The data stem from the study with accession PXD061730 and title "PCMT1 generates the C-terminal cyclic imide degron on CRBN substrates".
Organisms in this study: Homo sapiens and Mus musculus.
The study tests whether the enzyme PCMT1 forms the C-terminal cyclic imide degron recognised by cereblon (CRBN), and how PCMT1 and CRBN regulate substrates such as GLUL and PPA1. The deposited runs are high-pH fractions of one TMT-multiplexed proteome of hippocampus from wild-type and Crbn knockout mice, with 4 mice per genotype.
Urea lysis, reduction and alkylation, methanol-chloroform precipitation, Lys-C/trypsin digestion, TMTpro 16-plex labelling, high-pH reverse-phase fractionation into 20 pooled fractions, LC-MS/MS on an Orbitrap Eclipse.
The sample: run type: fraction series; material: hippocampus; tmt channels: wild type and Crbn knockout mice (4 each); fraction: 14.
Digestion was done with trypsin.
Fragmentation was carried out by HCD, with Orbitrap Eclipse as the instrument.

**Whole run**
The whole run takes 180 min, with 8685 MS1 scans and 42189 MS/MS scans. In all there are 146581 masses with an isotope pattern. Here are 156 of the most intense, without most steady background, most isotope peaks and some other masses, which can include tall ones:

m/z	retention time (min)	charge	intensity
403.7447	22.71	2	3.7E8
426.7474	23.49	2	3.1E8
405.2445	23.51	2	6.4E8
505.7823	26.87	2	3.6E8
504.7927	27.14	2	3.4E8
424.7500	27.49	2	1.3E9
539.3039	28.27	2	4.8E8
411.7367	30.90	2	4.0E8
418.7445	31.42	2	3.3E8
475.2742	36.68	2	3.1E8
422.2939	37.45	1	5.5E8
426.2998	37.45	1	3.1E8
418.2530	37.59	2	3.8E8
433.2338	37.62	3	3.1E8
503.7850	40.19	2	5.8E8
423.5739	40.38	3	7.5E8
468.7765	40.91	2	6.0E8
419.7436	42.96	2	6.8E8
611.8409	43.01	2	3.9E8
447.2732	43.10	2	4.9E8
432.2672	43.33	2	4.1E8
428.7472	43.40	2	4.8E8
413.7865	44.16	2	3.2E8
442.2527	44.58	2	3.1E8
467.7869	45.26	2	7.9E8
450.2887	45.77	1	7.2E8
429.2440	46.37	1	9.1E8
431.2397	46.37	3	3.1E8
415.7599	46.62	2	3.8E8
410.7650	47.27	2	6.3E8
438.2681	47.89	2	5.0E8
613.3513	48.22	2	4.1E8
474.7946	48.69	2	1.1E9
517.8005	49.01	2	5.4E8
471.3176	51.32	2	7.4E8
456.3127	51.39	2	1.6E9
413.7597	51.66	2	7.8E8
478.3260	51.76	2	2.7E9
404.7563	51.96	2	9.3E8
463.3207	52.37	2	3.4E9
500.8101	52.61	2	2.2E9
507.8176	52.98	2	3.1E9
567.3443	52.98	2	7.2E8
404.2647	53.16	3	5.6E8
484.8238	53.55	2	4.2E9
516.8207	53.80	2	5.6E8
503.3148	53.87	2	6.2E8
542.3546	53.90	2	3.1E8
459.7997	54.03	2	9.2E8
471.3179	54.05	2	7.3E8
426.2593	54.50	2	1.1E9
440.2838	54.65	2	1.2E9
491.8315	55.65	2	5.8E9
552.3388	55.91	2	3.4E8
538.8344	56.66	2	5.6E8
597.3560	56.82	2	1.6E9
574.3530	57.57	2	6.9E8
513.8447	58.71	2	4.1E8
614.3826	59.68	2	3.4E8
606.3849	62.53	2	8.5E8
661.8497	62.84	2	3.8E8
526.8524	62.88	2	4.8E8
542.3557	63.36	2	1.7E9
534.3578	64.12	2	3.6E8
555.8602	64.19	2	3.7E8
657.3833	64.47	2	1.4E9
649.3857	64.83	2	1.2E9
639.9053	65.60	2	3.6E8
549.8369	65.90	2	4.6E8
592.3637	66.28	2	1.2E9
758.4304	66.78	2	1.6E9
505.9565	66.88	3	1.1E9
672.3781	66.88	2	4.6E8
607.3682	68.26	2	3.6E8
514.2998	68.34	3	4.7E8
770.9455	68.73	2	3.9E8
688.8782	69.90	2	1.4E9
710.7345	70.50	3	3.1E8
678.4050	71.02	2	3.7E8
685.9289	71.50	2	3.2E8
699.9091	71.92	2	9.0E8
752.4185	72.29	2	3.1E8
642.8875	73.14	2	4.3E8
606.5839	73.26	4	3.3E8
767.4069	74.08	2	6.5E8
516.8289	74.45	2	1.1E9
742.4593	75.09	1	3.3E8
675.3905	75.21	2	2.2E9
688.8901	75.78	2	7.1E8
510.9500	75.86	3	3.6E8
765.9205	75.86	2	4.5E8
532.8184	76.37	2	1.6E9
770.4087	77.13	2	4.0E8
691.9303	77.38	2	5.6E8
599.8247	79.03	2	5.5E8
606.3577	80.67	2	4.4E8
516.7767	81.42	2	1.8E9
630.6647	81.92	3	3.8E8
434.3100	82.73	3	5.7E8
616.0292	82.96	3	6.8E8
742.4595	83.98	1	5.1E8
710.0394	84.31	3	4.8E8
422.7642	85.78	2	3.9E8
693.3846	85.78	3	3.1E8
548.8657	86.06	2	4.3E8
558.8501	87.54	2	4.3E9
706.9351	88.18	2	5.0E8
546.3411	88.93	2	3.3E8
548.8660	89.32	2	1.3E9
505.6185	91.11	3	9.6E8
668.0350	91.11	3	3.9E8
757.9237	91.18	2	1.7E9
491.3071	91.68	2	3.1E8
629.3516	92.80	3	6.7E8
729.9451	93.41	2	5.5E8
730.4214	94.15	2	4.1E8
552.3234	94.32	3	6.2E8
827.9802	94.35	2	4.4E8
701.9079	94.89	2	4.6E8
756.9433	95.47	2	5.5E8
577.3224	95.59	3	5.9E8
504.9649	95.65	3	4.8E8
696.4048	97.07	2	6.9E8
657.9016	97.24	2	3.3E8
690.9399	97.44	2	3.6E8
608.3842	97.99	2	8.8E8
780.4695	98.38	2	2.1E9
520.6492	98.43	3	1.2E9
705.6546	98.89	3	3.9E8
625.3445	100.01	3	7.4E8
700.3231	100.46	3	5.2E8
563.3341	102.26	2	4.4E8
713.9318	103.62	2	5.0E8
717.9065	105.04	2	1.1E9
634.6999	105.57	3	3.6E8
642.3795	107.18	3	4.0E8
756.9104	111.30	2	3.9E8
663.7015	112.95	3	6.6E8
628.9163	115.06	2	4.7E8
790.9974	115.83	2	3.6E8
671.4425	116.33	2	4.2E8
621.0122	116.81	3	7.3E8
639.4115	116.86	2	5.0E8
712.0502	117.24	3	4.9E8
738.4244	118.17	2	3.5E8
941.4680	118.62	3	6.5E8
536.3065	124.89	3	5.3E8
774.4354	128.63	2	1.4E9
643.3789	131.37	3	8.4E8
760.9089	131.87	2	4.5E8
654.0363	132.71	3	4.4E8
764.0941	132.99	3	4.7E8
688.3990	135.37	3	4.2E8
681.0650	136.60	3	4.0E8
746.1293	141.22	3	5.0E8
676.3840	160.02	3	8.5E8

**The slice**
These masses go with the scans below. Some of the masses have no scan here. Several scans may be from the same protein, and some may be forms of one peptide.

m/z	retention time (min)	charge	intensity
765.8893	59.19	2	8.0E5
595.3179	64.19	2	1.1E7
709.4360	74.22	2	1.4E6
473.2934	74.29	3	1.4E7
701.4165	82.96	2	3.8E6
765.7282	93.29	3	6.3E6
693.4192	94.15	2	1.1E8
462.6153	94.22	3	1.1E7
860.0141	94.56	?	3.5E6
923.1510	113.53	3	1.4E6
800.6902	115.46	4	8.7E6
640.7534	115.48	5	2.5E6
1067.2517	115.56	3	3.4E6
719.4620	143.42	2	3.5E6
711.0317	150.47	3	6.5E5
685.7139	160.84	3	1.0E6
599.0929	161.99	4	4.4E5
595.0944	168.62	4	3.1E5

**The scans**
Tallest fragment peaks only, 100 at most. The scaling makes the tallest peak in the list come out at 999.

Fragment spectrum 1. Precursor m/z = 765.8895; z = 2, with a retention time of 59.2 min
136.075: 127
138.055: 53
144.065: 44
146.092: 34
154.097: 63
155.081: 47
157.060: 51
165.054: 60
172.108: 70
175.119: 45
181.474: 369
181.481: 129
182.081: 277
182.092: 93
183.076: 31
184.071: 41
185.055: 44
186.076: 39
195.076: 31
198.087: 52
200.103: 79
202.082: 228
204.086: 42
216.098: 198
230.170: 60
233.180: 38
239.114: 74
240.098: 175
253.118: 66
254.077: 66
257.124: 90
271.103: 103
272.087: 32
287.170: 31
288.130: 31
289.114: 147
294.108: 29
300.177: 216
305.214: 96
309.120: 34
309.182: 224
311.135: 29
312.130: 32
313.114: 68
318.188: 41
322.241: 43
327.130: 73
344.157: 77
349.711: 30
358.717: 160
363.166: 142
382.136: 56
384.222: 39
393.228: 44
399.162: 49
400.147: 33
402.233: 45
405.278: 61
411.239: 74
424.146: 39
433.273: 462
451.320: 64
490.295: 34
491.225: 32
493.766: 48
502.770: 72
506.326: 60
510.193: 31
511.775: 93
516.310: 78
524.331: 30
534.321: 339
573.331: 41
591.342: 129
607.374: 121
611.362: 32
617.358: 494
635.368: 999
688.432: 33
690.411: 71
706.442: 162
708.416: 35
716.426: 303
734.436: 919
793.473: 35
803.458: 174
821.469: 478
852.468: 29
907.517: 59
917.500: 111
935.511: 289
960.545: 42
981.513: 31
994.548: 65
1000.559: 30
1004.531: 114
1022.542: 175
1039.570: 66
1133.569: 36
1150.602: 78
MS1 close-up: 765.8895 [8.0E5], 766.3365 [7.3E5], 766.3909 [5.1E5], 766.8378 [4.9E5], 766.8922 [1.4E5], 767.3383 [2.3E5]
Peak annotations: 182.081 y1; 253.118 y2; 433.273 b1; 534.321 b2; 635.368 b3; 734.436 b4; 821.469 b5; 935.511 b6; 1022.542 b7; 1150.602 b8; 363.166 y3-H2O; 491.225 y4-H2O; 516.310 b2-H2O; 617.358 b3-H2O; 716.426 b4-H2O; 803.458 b5-H2O; 917.500 b6-H2O; 1004.531 b7-H2O; 1133.569 b8-NH3; 405.278 a1; 506.326 a2; 607.374 a3; 706.442 a4; 793.473 a5; 907.517 a6; 994.548 a7; 172.108 QA-CO internal; 184.071 SN-H2O internal; 198.087 SQ-H2O internal; 200.103 QA internal; 202.082 SN internal; 216.098 SQ internal; 257.124 QQ internal; 271.103 SNS-H2O internal; 289.114 SNS internal; 344.157 SQQ internal; 136.075 immonium Y; 305.214 cleaved tag
Possible sequences:
  [TMTpro]-QTTVSNSQQAY: 99%
From: 14-3-3 protein beta/alpha (Ywhab, Q9CQV8)

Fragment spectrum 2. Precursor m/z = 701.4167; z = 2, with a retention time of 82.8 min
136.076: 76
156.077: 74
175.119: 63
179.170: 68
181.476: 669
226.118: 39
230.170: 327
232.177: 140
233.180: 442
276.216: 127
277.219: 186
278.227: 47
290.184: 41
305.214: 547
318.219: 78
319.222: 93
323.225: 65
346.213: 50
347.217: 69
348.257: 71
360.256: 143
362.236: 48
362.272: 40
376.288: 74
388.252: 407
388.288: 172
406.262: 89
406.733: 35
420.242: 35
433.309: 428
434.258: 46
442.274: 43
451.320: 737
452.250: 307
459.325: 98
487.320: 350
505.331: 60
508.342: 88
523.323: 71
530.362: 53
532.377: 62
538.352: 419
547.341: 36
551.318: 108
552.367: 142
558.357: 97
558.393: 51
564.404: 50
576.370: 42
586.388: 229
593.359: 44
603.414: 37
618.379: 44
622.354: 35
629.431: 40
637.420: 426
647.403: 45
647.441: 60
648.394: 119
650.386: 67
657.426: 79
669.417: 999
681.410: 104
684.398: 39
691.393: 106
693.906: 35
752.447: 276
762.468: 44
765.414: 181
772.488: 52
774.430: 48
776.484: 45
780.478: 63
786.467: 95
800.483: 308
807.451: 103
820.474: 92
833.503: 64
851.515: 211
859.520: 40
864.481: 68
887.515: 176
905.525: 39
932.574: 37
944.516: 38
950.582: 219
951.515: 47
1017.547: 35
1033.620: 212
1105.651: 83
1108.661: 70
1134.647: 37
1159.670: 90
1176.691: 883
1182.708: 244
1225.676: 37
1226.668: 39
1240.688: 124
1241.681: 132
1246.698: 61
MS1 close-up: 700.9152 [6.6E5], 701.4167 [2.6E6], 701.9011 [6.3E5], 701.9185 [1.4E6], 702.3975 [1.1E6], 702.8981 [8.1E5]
Peak annotations: 451.320 y1; 538.352 y2; 637.420 y3; 752.447 y4; 851.515 y5; 950.582 y6; 452.250 b1; 551.318 b2; 650.386 b3; 765.414 b4; 864.481 b5; 951.515 b6; 433.309 y1-H2O; 833.503 y5-H2O; 932.574 y6-H2O; 487.320 b2-CH4SO; 586.388 b3-CH4SO; 800.483 b5-CH4SO; 887.515 b6-CH4SO; 523.323 a2; 669.417 parent-CH4SO²⁺; 305.214 cleaved tag
Possible sequences:
  [TMTpro]-M[Oxidation]VVDVSK[TMTpro]: 99%
From: Disco-interacting protein 2 homolog B (Dip2b, Q3UH60)

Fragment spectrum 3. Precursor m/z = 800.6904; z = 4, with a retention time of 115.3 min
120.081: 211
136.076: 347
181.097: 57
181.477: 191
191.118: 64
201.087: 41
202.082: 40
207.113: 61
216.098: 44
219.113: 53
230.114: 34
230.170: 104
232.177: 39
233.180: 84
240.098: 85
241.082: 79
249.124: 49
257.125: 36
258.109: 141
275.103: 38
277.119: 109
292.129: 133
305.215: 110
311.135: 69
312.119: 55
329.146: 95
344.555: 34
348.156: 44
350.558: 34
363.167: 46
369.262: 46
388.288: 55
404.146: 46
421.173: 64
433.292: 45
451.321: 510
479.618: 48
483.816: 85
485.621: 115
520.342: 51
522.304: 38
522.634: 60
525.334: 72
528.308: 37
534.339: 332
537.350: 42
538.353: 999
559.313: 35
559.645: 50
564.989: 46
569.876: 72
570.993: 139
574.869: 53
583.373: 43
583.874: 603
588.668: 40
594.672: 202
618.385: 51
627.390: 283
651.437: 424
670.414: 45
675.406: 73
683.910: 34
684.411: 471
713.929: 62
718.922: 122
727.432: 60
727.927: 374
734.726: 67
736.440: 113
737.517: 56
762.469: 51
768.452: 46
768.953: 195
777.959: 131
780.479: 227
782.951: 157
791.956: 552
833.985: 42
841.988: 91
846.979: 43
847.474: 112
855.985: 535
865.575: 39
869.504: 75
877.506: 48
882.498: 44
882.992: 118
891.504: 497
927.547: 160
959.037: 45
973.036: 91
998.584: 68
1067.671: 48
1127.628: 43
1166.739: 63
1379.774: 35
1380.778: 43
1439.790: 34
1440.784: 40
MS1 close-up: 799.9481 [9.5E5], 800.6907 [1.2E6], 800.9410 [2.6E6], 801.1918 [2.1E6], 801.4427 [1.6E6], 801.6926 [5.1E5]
Peak annotations: 451.321 y1; 538.353 y2; 651.437 y3; 780.479 y4; 927.547 y5; 998.584 y6; 1127.628 y7; 737.517 b1; 369.262 b1²⁺; 865.575 b2; 433.292 b2²⁺; 483.816 b3²⁺; 1067.671 b4; 534.339 b4²⁺; 1166.739 b5; 583.874 b5²⁺; 627.390 b6²⁺; 684.411 b7²⁺; 727.927 b8²⁺; 791.956 b9²⁺; 855.985 b10²⁺; 891.504 b11²⁺; 973.036 b12²⁺; 520.342 y2-H2O; 762.469 y4-H2O; 525.334 b4-H2O²⁺; 574.869 b5-H2O²⁺; 618.385 b6-H2O²⁺; 675.406 b7-H2O²⁺; 718.922 b8-H2O²⁺; 782.951 b9-H2O²⁺; 846.979 b10-H2O²⁺; 847.474 b10-NH3²⁺; 882.498 b11-H2O²⁺; 882.992 b11-NH3²⁺; 191.118 AF-CO internal; 201.087 EA internal; 202.082 SN internal; 216.098 SQ internal; 219.113 AF internal; 230.114 QT internal; 240.098 QE-H2O internal; 249.124 FE-CO internal; 257.125 QQ internal; 258.109 QE internal; 277.119 FE internal; 292.129 YQ internal; 311.135 QEA-H2O internal; 329.146 QEA internal; 348.156 EAF internal; 363.167 QAY internal; 421.173 YQE internal; 120.081 immonium F; 136.076 immonium Y; 305.215 cleaved tag
Possible sequences:
  [TMTpro]-K[TMTpro]QTTVSNSQQAYQEAFEISK[TMTpro]: 99%
From: 14-3-3 protein beta/alpha (Ywhab, Q9CQV8)

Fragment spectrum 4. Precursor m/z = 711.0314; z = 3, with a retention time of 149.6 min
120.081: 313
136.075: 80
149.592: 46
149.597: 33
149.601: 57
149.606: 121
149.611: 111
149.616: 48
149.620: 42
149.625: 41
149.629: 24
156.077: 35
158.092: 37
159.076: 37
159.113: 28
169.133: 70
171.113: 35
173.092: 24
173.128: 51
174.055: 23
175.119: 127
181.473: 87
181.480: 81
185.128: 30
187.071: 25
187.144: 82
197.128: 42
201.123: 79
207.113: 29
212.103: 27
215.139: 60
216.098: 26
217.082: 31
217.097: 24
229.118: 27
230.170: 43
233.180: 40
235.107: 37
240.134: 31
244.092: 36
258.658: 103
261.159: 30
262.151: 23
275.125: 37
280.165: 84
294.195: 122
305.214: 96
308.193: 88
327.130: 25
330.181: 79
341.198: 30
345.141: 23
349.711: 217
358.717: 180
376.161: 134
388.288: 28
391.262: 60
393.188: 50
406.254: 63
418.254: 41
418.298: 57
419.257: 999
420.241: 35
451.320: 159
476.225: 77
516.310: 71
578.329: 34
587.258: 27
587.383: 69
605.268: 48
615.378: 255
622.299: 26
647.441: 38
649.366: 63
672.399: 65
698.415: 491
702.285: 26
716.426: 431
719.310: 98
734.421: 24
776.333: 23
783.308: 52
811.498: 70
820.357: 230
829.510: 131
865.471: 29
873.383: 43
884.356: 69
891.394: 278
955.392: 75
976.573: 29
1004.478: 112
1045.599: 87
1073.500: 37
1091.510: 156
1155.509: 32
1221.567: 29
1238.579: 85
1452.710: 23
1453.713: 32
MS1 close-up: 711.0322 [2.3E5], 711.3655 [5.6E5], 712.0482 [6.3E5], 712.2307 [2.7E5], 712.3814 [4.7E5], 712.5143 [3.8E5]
Peak annotations: 175.119 y1; 393.188 y2; 783.308 y5; 884.356 y6; 955.392 y7; 1155.509 y9; 419.257 b1; 516.310 b2; 615.378 b3; 716.426 b4; 829.510 b5; 976.573 b6; 158.092 y1-NH3; 376.161 y2-NH3; 476.225 y3-CH4SO; 605.268 y4-CH4SO; 719.310 y5-CH4SO; 820.357 y6-CH4SO; 891.394 y7-CH4SO; 1004.478 y8-CH4SO; 1091.510 y9-CH4SO; 1238.579 y10-CH4SO; 1452.710 y12-CH4SO; 698.415 b4-H2O; 811.498 b5-H2O; 1045.599 b7-H2O; 391.262 a1; 587.383 a3; 169.133 PV-CO internal; 173.092 AT internal; 173.128 VT-CO internal; 185.128 LA internal; 187.144 TI-CO internal; 197.128 PV internal; 201.123 VT internal; 207.113 FS-CO internal; 215.139 TI internal; 216.098 TN internal; 217.097 FS-H2O internal; 235.107 FS internal; 244.092 NE internal; 261.159 IF internal; 327.130 TNE-H2O internal; 345.141 TNE internal; 120.081 immonium F; 305.214 cleaved tag; 1453.713 y12-CH4SO+i
Possible sequences:
  [TMTpro]-NPVTIFSLATNEM[Oxidation]W[Dioxidation]R: 90%
From: Single-stranded DNA-binding protein, mitochondrial (Ssbp1, Q9CYR0)

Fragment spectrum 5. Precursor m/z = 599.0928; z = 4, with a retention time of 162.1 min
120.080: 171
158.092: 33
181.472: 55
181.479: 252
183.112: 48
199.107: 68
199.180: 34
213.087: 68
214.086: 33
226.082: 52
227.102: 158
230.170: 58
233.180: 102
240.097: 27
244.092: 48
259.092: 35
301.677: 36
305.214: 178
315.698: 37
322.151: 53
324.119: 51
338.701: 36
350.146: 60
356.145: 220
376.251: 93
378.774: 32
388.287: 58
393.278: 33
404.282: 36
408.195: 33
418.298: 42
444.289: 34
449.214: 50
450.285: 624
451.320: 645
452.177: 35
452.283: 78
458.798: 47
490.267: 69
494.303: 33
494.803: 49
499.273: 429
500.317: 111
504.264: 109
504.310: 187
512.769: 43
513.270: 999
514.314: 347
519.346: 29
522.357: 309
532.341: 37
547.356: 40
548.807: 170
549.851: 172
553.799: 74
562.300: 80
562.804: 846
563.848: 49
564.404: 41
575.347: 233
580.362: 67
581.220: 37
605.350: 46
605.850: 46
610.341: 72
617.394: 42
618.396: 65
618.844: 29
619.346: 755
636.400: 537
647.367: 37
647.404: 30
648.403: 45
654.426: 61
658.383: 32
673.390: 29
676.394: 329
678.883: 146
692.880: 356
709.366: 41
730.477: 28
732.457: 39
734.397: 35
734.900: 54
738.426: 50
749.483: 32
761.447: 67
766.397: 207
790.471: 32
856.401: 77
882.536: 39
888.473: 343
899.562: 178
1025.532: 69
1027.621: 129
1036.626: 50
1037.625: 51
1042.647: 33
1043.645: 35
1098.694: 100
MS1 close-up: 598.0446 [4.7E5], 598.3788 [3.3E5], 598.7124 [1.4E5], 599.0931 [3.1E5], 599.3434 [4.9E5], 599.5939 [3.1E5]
Peak annotations: 451.320 y1; 522.357 y2; 636.400 y3; 749.483 y4; 376.251 b1; 504.310 b2; 575.347 b3; 676.394 b4; 888.473 b6; 1025.532 b7; 513.270 b7²⁺; 562.804 b8²⁺; 619.346 b9²⁺; 692.880 b10²⁺; 766.397 b11²⁺; 732.457 y4-NH3; 658.383 b4-H2O; 504.264 b7-H2O²⁺; 553.799 b8-H2O²⁺; 610.341 b9-H2O²⁺; 547.356 a3; 648.403 a4; 199.107 TP internal; 213.087 PD internal; 350.146 PDH internal; 408.195 LFM[Oxidation] internal; 449.214 PDHV internal; 562.300 PDHVL internal; 709.366 PDHVLF internal; 120.080 immonium F; 305.214 cleaved tag
Possible sequences:
  [TMTpro]-AQATPDHVLFM[Oxidation]LLNAK[TMTpro]: 99%
From: Disco-interacting protein 2 homolog B (Dip2b, Q3UH60)

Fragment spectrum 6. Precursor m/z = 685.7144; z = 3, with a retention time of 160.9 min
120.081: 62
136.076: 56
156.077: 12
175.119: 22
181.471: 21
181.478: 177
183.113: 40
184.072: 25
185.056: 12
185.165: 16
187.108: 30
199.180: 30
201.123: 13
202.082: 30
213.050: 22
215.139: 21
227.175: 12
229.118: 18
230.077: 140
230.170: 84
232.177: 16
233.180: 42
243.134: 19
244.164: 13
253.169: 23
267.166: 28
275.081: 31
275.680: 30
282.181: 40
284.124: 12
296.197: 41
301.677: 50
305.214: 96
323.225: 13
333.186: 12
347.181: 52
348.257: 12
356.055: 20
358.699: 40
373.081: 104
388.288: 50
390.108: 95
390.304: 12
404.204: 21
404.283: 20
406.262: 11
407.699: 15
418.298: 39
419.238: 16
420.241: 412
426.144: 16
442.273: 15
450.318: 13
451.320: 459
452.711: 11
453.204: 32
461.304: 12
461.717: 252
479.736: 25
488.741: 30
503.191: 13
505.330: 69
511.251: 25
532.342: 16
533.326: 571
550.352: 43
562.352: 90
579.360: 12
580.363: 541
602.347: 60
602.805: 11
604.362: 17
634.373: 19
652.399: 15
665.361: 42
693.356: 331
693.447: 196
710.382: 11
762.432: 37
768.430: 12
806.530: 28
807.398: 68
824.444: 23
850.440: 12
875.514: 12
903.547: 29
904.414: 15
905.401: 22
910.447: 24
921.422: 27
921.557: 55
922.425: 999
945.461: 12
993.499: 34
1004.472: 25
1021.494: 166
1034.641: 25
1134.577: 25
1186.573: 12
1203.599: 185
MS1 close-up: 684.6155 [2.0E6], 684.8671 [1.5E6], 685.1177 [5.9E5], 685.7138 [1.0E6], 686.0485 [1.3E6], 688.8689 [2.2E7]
Peak annotations: 451.320 y1; 921.557 y5; 1034.641 y6; 420.241 b1; 533.326 b2; 693.356 b3; 807.398 b4; 922.425 b5; 1021.494 b6; 1134.577 b7; 903.547 y5-H2O; 904.414 b5-H2O; 905.401 b5-NH3; 1004.472 b6-NH3; 505.330 a2; 665.361 a3; 993.499 a6; 199.180 LL-CO internal; 201.123 LD-CO internal; 202.082 ND-CO internal; 215.139 LE-CO internal; 227.175 LL internal; 229.118 LD internal; 230.077 ND internal; 243.134 LE internal; 275.081 C[Carbamidomethyl]N internal; 390.108 C[Carbamidomethyl]ND internal; 503.191 IC[Carbamidomethyl]ND internal; 305.214 cleaved tag
Possible sequences:
  [TMTpro]-DIC[Carbamidomethyl]NDVLELLDK[TMTpro]: 99%
From: 14-3-3 protein beta/alpha (Ywhab, Q9CQV8)

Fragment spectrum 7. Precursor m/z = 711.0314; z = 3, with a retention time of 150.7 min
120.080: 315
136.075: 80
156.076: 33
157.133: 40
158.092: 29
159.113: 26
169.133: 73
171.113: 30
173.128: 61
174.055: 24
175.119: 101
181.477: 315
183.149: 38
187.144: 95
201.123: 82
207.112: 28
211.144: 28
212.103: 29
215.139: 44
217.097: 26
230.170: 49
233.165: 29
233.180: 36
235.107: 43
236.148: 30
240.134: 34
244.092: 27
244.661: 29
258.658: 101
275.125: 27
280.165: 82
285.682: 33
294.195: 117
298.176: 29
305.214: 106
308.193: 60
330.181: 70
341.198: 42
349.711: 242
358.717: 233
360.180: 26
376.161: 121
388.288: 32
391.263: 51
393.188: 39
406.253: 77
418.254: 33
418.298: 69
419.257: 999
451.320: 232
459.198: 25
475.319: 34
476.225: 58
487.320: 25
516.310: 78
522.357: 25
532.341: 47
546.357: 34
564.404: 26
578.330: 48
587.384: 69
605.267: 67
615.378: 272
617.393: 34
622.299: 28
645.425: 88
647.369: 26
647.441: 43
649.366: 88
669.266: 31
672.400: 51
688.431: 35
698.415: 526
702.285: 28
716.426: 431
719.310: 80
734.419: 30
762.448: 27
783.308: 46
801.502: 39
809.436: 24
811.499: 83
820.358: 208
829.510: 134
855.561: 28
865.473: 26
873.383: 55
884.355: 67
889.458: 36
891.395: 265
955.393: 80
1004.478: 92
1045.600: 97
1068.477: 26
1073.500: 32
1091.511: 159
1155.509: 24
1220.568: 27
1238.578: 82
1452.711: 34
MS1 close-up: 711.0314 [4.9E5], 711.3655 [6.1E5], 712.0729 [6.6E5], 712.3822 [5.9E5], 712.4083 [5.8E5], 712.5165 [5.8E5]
Same precursor as scan 4. Recurring here: scan 4's b4, b5, y1, y2, y5, y6, y7 and y9.
Peak annotations: 175.119 y1; 393.188 y2; 669.266 y4; 783.308 y5; 884.355 y6; 955.393 y7; 1068.477 y8; 1155.509 y9; 419.257 b1; 516.310 b2; 615.378 b3; 716.426 b4; 829.510 b5; 158.092 y1-NH3; 376.161 y2-NH3; 476.225 y3-CH4SO; 605.267 y4-CH4SO; 719.310 y5-CH4SO; 820.358 y6-CH4SO; 891.395 y7-CH4SO; 1004.478 y8-CH4SO; 1091.511 y9-CH4SO; 1238.578 y10-CH4SO; 1452.711 y12-CH4SO; 698.415 b4-H2O; 811.499 b5-H2O; 1045.600 b7-H2O; 391.263 a1; 587.384 a3; 688.431 a4; 173.128 VT-CO internal; 187.144 TI-CO internal; 201.123 VT internal; 207.112 FS-CO internal; 215.139 TI internal; 217.097 FS-H2O internal; 235.107 FS internal; 244.092 NE internal; 280.165 PVT-H2O internal; 298.176 PVT internal; 120.080 immonium F; 305.214 cleaved tag
Possible sequences:
  [TMTpro]-NPVTIFSLATNEM[Oxidation]W[Dioxidation]R: 90%
From: Single-stranded DNA-binding protein, mitochondrial (Ssbp1, Q9CYR0)

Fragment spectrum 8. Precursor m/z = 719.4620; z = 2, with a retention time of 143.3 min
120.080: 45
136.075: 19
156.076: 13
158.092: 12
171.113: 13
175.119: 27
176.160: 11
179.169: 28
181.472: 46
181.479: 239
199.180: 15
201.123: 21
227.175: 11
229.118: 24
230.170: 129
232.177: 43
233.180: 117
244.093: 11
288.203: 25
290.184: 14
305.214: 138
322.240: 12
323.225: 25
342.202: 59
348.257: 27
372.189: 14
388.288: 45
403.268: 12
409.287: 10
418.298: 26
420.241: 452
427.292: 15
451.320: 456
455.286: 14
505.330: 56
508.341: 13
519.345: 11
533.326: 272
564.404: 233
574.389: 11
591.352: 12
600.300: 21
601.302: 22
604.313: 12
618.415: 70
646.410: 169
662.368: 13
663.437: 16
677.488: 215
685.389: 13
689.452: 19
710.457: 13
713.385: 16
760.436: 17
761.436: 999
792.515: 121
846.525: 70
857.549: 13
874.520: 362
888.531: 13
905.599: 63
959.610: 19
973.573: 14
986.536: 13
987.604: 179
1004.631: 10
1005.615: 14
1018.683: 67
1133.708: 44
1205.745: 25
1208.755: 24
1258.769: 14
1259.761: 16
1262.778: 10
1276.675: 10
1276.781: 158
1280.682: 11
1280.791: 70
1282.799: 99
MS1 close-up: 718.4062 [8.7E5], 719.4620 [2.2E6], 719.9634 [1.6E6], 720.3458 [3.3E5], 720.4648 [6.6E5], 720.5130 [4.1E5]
Peak annotations: 451.320 y1; 564.404 y2; 677.488 y3; 792.515 y4; 905.599 y5; 1018.683 y6; 420.241 b1; 533.326 b2; 646.410 b3; 761.436 b4; 874.520 b5; 987.604 b6; 505.330 a2; 618.415 a3; 846.525 a5; 959.610 a6; 710.457 parent-H2O²⁺; 199.180 LL-CO internal; 201.123 LD-CO internal; 227.175 LL internal; 229.118 LD internal; 342.202 LLD internal; 455.286 LLDL internal; 305.214 cleaved tag
Possible sequences:
  [TMTpro]-DLLDLIK[TMTpro]: 60%
  [TMTpro]-DIIDIIK[TMTpro]: 10%
  [TMTpro]-DLLDIIK[TMTpro]: 10%
  [TMTpro]-DILDLLK[TMTpro]: 10%
From: Sister chromatid cohesion protein PDS5 homolog B (Pds5b, Q4VA53) (or a close relative)

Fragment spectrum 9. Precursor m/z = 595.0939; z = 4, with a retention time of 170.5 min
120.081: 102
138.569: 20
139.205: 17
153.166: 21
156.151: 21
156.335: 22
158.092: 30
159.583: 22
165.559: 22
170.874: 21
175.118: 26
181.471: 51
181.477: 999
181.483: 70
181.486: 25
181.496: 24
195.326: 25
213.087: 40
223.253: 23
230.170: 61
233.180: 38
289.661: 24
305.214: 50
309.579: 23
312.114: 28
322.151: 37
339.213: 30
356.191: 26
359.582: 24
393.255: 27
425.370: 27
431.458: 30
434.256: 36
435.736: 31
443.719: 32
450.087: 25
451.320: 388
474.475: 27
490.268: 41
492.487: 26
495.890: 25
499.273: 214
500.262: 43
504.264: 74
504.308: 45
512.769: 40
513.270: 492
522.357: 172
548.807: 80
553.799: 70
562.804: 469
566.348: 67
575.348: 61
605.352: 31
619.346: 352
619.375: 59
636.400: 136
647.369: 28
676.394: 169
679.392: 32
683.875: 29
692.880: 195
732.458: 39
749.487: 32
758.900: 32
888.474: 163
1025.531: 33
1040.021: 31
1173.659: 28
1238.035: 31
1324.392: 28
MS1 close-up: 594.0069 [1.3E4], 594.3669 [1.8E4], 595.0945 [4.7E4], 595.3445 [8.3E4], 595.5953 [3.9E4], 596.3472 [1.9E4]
Compared with scan 5, this peptide measures about 16.00 Da lighter. Shared peaks include that scan's b7²⁺, b8²⁺, b9²⁺, b10²⁺, y1, y2, y3 and y4.
Peak annotations: 451.320 y1; 522.357 y2; 636.400 y3; 749.487 y4; 504.308 b2; 575.348 b3; 676.394 b4; 888.474 b6; 1025.531 b7; 513.270 b7²⁺; 562.804 b8²⁺; 619.346 b9²⁺; 692.880 b10²⁺; 619.375 y3-NH3; 732.458 y4-NH3; 504.264 b7-H2O²⁺; 553.799 b8-H2O²⁺; 683.875 b10-H2O²⁺; 213.087 PD internal; 120.081 immonium F; 305.214 cleaved tag
Possible sequences:
  [TMTpro]-AQATPDHVLFMLLNAK[TMTpro]: 99%
From: Disco-interacting protein 2 homolog B (Dip2b, Q3UH60)

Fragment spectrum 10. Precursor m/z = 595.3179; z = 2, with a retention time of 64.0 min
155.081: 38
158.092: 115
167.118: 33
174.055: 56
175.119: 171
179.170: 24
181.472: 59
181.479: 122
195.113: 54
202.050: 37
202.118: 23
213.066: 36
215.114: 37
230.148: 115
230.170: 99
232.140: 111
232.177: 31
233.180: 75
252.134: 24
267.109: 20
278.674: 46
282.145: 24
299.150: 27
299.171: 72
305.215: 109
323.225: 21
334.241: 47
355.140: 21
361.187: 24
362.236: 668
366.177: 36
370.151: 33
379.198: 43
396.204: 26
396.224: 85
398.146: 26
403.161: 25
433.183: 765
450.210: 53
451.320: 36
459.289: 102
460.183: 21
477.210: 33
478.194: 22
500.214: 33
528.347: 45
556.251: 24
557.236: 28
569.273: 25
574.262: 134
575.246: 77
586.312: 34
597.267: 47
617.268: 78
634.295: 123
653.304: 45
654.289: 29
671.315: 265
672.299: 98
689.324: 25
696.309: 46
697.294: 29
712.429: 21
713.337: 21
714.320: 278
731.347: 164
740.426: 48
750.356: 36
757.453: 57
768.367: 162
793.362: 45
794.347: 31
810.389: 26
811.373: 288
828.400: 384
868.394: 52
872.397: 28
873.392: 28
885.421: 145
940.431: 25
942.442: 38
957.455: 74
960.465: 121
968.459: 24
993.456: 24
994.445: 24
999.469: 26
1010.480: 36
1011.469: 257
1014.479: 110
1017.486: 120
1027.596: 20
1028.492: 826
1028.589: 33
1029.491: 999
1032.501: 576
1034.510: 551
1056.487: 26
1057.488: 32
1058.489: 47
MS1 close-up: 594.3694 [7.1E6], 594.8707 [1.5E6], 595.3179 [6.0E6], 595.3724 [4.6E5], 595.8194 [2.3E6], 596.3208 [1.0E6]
Peak annotations: 175.119 y1; 232.140 y2; 450.210 y3; 634.295 y5; 731.347 y6; 366.177 y6²⁺; 828.400 y7; 362.236 b1; 459.289 b2; 740.426 b5; 158.092 y1-NH3; 215.114 y2-NH3; 433.183 y3-NH3; 617.268 y5-NH3; 713.337 y6-H2O; 714.320 y6-NH3; 810.389 y7-H2O; 811.373 y7-NH3; 334.241 a1; 528.347 a3; 712.429 a5; 586.312 parent-H2O²⁺; 282.145 PPS internal; 379.198 PPPS internal; 403.161 PSW[Dioxidation] internal; 460.183 PSW[Dioxidation]G internal; 500.214 PPSW[Dioxidation] internal; 557.236 PPSW[Dioxidation]G internal; 597.267 PPPSW[Dioxidation] internal; 654.289 PPPSW[Dioxidation]G internal; 305.215 cleaved tag
Possible sequences:
  [TMTpro]-GPPPSW[Dioxidation]GR: 90%
From: Serine/arginine-rich splicing factor 3 (Srsf3, P84104)

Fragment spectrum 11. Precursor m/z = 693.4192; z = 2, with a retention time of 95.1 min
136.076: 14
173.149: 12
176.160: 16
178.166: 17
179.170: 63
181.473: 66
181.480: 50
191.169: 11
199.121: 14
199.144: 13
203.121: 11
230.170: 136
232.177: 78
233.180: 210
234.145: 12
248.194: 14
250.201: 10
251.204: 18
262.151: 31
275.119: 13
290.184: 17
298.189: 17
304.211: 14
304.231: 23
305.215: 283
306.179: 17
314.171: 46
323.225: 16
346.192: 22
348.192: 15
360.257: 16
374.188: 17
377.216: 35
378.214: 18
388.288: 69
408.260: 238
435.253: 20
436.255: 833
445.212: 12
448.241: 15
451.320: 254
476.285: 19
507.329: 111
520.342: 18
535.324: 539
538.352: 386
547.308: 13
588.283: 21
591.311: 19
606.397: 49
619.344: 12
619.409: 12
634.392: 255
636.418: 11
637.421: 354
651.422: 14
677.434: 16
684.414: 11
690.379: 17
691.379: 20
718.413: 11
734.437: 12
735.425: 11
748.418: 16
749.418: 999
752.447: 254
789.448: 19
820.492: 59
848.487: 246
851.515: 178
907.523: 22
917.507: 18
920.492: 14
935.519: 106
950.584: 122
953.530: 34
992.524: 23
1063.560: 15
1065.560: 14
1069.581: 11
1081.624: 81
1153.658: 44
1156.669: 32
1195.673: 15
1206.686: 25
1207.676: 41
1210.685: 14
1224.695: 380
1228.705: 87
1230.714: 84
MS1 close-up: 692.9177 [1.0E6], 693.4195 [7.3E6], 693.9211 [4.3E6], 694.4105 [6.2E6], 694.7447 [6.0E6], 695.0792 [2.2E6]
Compared with scan 2, this peptide measures about 15.99 Da lighter. Recurring here: that scan's y1, y2, y3, y4, y5 and y6. Shifted by that mass: scan 2's b1 to 436.255, b2 to 535.324, b3 to 634.392, b4 to 749.418, b5 to 848.487.
Peak annotations: 451.320 y1; 538.352 y2; 637.421 y3; 752.447 y4; 851.515 y5; 950.584 y6; 436.255 b1; 535.324 b2; 634.392 b3; 749.418 b4; 848.487 b5; 935.519 b6; 520.342 y2-H2O; 619.409 y3-H2O; 734.437 y4-H2O; 735.425 y4-NH3; 917.507 b6-H2O; 408.260 a1; 507.329 a2; 606.397 a3; 820.492 a5; 907.523 a6; 684.414 parent-H2O²⁺; 199.144 VV internal; 314.171 VVD internal; 305.215 cleaved tag
Possible sequences:
  [TMTpro]-MVVDVSK[TMTpro]: 99%
From: Disco-interacting protein 2 homolog B (Dip2b, Q3UH60)

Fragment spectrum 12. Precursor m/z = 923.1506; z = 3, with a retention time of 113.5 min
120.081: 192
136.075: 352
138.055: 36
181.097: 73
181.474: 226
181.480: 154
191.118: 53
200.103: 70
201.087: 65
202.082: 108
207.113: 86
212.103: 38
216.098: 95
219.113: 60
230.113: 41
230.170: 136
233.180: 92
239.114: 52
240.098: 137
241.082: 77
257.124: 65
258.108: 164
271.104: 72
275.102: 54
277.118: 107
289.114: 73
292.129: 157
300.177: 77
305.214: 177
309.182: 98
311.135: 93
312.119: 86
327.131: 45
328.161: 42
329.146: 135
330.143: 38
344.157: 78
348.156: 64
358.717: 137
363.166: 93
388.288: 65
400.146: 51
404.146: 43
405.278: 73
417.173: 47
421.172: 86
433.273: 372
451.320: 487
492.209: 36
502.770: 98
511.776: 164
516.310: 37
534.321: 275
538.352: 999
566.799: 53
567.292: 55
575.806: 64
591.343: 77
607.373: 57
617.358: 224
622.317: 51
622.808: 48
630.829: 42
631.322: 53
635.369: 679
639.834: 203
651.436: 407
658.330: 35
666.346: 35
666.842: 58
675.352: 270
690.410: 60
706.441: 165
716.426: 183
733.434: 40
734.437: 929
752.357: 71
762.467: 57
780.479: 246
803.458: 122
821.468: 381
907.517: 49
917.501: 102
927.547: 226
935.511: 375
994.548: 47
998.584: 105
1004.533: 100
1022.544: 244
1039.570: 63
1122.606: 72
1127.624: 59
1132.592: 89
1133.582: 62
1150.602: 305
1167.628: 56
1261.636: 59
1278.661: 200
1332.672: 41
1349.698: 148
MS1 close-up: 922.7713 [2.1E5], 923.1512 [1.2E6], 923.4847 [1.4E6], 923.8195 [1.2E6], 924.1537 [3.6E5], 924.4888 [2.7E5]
Compared with scan 3, the neutral mass is about 432.30 Da lighter. Shared peaks include that scan's y1, y2, y3, y4, y5, y6 and y7. Moved by the same mass: that scan's b2 to 433.273 (b1 here), b4 to 635.369 (b3 here), b5 to 734.437 (b4 here).
Peak annotations: 451.320 y1; 538.352 y2; 651.436 y3; 780.479 y4; 927.547 y5; 998.584 y6; 1127.624 y7; 433.273 b1; 534.321 b2; 635.369 b3; 734.437 b4; 821.468 b5; 935.511 b6; 1022.544 b7; 1150.602 b8; 1278.661 b9; 1349.698 b10; 762.467 y4-H2O; 516.310 b2-H2O; 617.358 b3-H2O; 716.426 b4-H2O; 803.458 b5-H2O; 917.501 b6-H2O; 1004.533 b7-H2O; 1132.592 b8-H2O; 1133.582 b8-NH3; 1261.636 b9-NH3; 1332.672 b10-NH3; 405.278 a1; 607.373 a3; 706.441 a4; 907.517 a6; 994.548 a7; 1122.606 a8; 191.118 AF-CO internal; 200.103 QA internal; 201.087 EA internal; 202.082 SN internal; 216.098 SQ internal; 219.113 AF internal; 230.113 QE-CO internal; 240.098 QE-H2O internal; 257.124 QQ internal; 258.108 QE internal; 271.104 SNS-H2O internal; 277.118 FE internal; 289.114 SNS internal; 292.129 YQ internal; 311.135 QEA-H2O internal; 328.161 QQA internal; 329.146 QEA internal; 330.143 NSQ internal; 344.157 SQQ internal; 348.156 EAF internal; 363.166 QAY internal; 417.173 SNSQ internal; 421.172 YQE internal; 492.209 AYQE internal; 120.081 immonium F; 136.075 immonium Y; 305.214 cleaved tag
Possible sequences:
  [TMTpro]-QTTVSNSQQAYQEAFEISK[TMTpro]: 99%
From: 14-3-3 protein beta/alpha (Ywhab, Q9CQV8)

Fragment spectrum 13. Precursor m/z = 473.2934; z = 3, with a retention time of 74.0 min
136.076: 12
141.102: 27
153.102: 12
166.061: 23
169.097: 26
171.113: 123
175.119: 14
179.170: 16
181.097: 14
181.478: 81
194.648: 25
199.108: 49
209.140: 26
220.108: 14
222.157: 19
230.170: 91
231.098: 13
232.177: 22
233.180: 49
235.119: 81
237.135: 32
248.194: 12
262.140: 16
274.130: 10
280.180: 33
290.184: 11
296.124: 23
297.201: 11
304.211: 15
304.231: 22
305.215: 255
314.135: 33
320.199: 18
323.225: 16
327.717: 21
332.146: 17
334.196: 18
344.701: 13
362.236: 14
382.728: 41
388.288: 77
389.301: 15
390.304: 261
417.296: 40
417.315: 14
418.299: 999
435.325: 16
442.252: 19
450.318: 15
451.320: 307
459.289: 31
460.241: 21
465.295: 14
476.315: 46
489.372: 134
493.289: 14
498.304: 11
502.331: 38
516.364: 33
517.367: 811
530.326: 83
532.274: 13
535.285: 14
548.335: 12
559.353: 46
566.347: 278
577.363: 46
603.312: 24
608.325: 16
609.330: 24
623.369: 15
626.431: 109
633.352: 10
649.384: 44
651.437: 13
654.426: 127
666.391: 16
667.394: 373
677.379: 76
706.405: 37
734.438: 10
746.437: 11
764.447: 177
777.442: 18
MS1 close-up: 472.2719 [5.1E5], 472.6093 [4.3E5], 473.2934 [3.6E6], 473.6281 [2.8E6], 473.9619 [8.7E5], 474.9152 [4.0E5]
Peak annotations: 451.320 y1; 566.347 y2; 667.394 y3; 764.447 y4; 382.728 y4²⁺; 334.196 y6³⁺; 418.299 b1; 517.367 b2; 654.426 b3; 327.717 b3²⁺; 548.335 y2-H2O; 649.384 y3-H2O; 746.437 y4-H2O; 442.252 y5-H2O²⁺; 390.304 a1; 489.372 a2; 626.431 a3; 171.113 PT-CO internal; 181.097 PT-H2O internal; 199.108 PT internal; 209.140 VH-CO internal; 235.119 HP internal; 237.135 VH internal; 296.124 PTD-H2O internal; 314.135 PTD internal; 305.215 cleaved tag
Possible sequences:
  [TMTpro]-LVHPTDK[TMTpro]: 99%
From: Cytoplasmic FMR1-interacting protein 2 (Cyfip2, Q5SQX6) (or a close relative)

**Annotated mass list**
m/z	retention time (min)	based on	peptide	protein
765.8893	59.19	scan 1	[TMTpro]-QTTVSNSQQAY	Ywhab
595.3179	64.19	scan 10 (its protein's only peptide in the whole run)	[TMTpro]-GPPPSW[Dioxidation]GR	Srsf3 (rests on one peptide)
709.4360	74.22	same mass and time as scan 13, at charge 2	[TMTpro]-LVHPTDK[TMTpro]	Cyfip2 (or a close relative)
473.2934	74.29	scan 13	[TMTpro]-LVHPTDK[TMTpro]	Cyfip2 (or a close relative)
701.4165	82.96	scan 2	[TMTpro]-M[Oxidation]VVDVSK[TMTpro]	Dip2b
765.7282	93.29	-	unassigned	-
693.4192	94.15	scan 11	[TMTpro]-MVVDVSK[TMTpro]	Dip2b
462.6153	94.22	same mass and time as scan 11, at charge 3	[TMTpro]-MVVDVSK[TMTpro]	Dip2b
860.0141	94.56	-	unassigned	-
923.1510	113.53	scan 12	[TMTpro]-QTTVSNSQQAYQEAFEISK[TMTpro]	Ywhab
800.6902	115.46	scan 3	[TMTpro]-K[TMTpro]QTTVSNSQQAYQEAFEISK[TMTpro]	Ywhab
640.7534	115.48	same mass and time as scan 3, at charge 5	[TMTpro]-K[TMTpro]QTTVSNSQQAYQEAFEISK[TMTpro]	Ywhab
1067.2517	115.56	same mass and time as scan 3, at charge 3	[TMTpro]-K[TMTpro]QTTVSNSQQAYQEAFEISK[TMTpro]	Ywhab
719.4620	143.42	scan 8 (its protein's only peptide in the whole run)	[TMTpro]-DLLDLIK[TMTpro] (I or L uncertain)	Pds5b (or a close relative) (rests on one peptide)
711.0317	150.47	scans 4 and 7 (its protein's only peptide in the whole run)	[TMTpro]-NPVTIFSLATNEM[Oxidation]W[Dioxidation]R	Ssbp1 (rests on one peptide)
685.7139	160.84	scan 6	[TMTpro]-DIC[Carbamidomethyl]NDVLELLDK[TMTpro]	Ywhab
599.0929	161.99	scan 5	[TMTpro]-AQATPDHVLFM[Oxidation]LLNAK[TMTpro]	Dip2b
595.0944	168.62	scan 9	[TMTpro]-AQATPDHVLFMLLNAK[TMTpro]	Dip2b

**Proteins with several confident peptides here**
- Scans 1, 3, 6 and 12: 4 peptides of 14-3-3 protein beta/alpha (Ywhab, Q9CQV8). These scans cover residues 94-105 and 140-159 of its 246 residues.
- Scans 2, 5, 9 and 11: 2 peptides of Disco-interacting protein 2 homolog B (Dip2b, Q3UH60). These scans cover residues 997-1012 and 1091-1097 of its 1574 residues.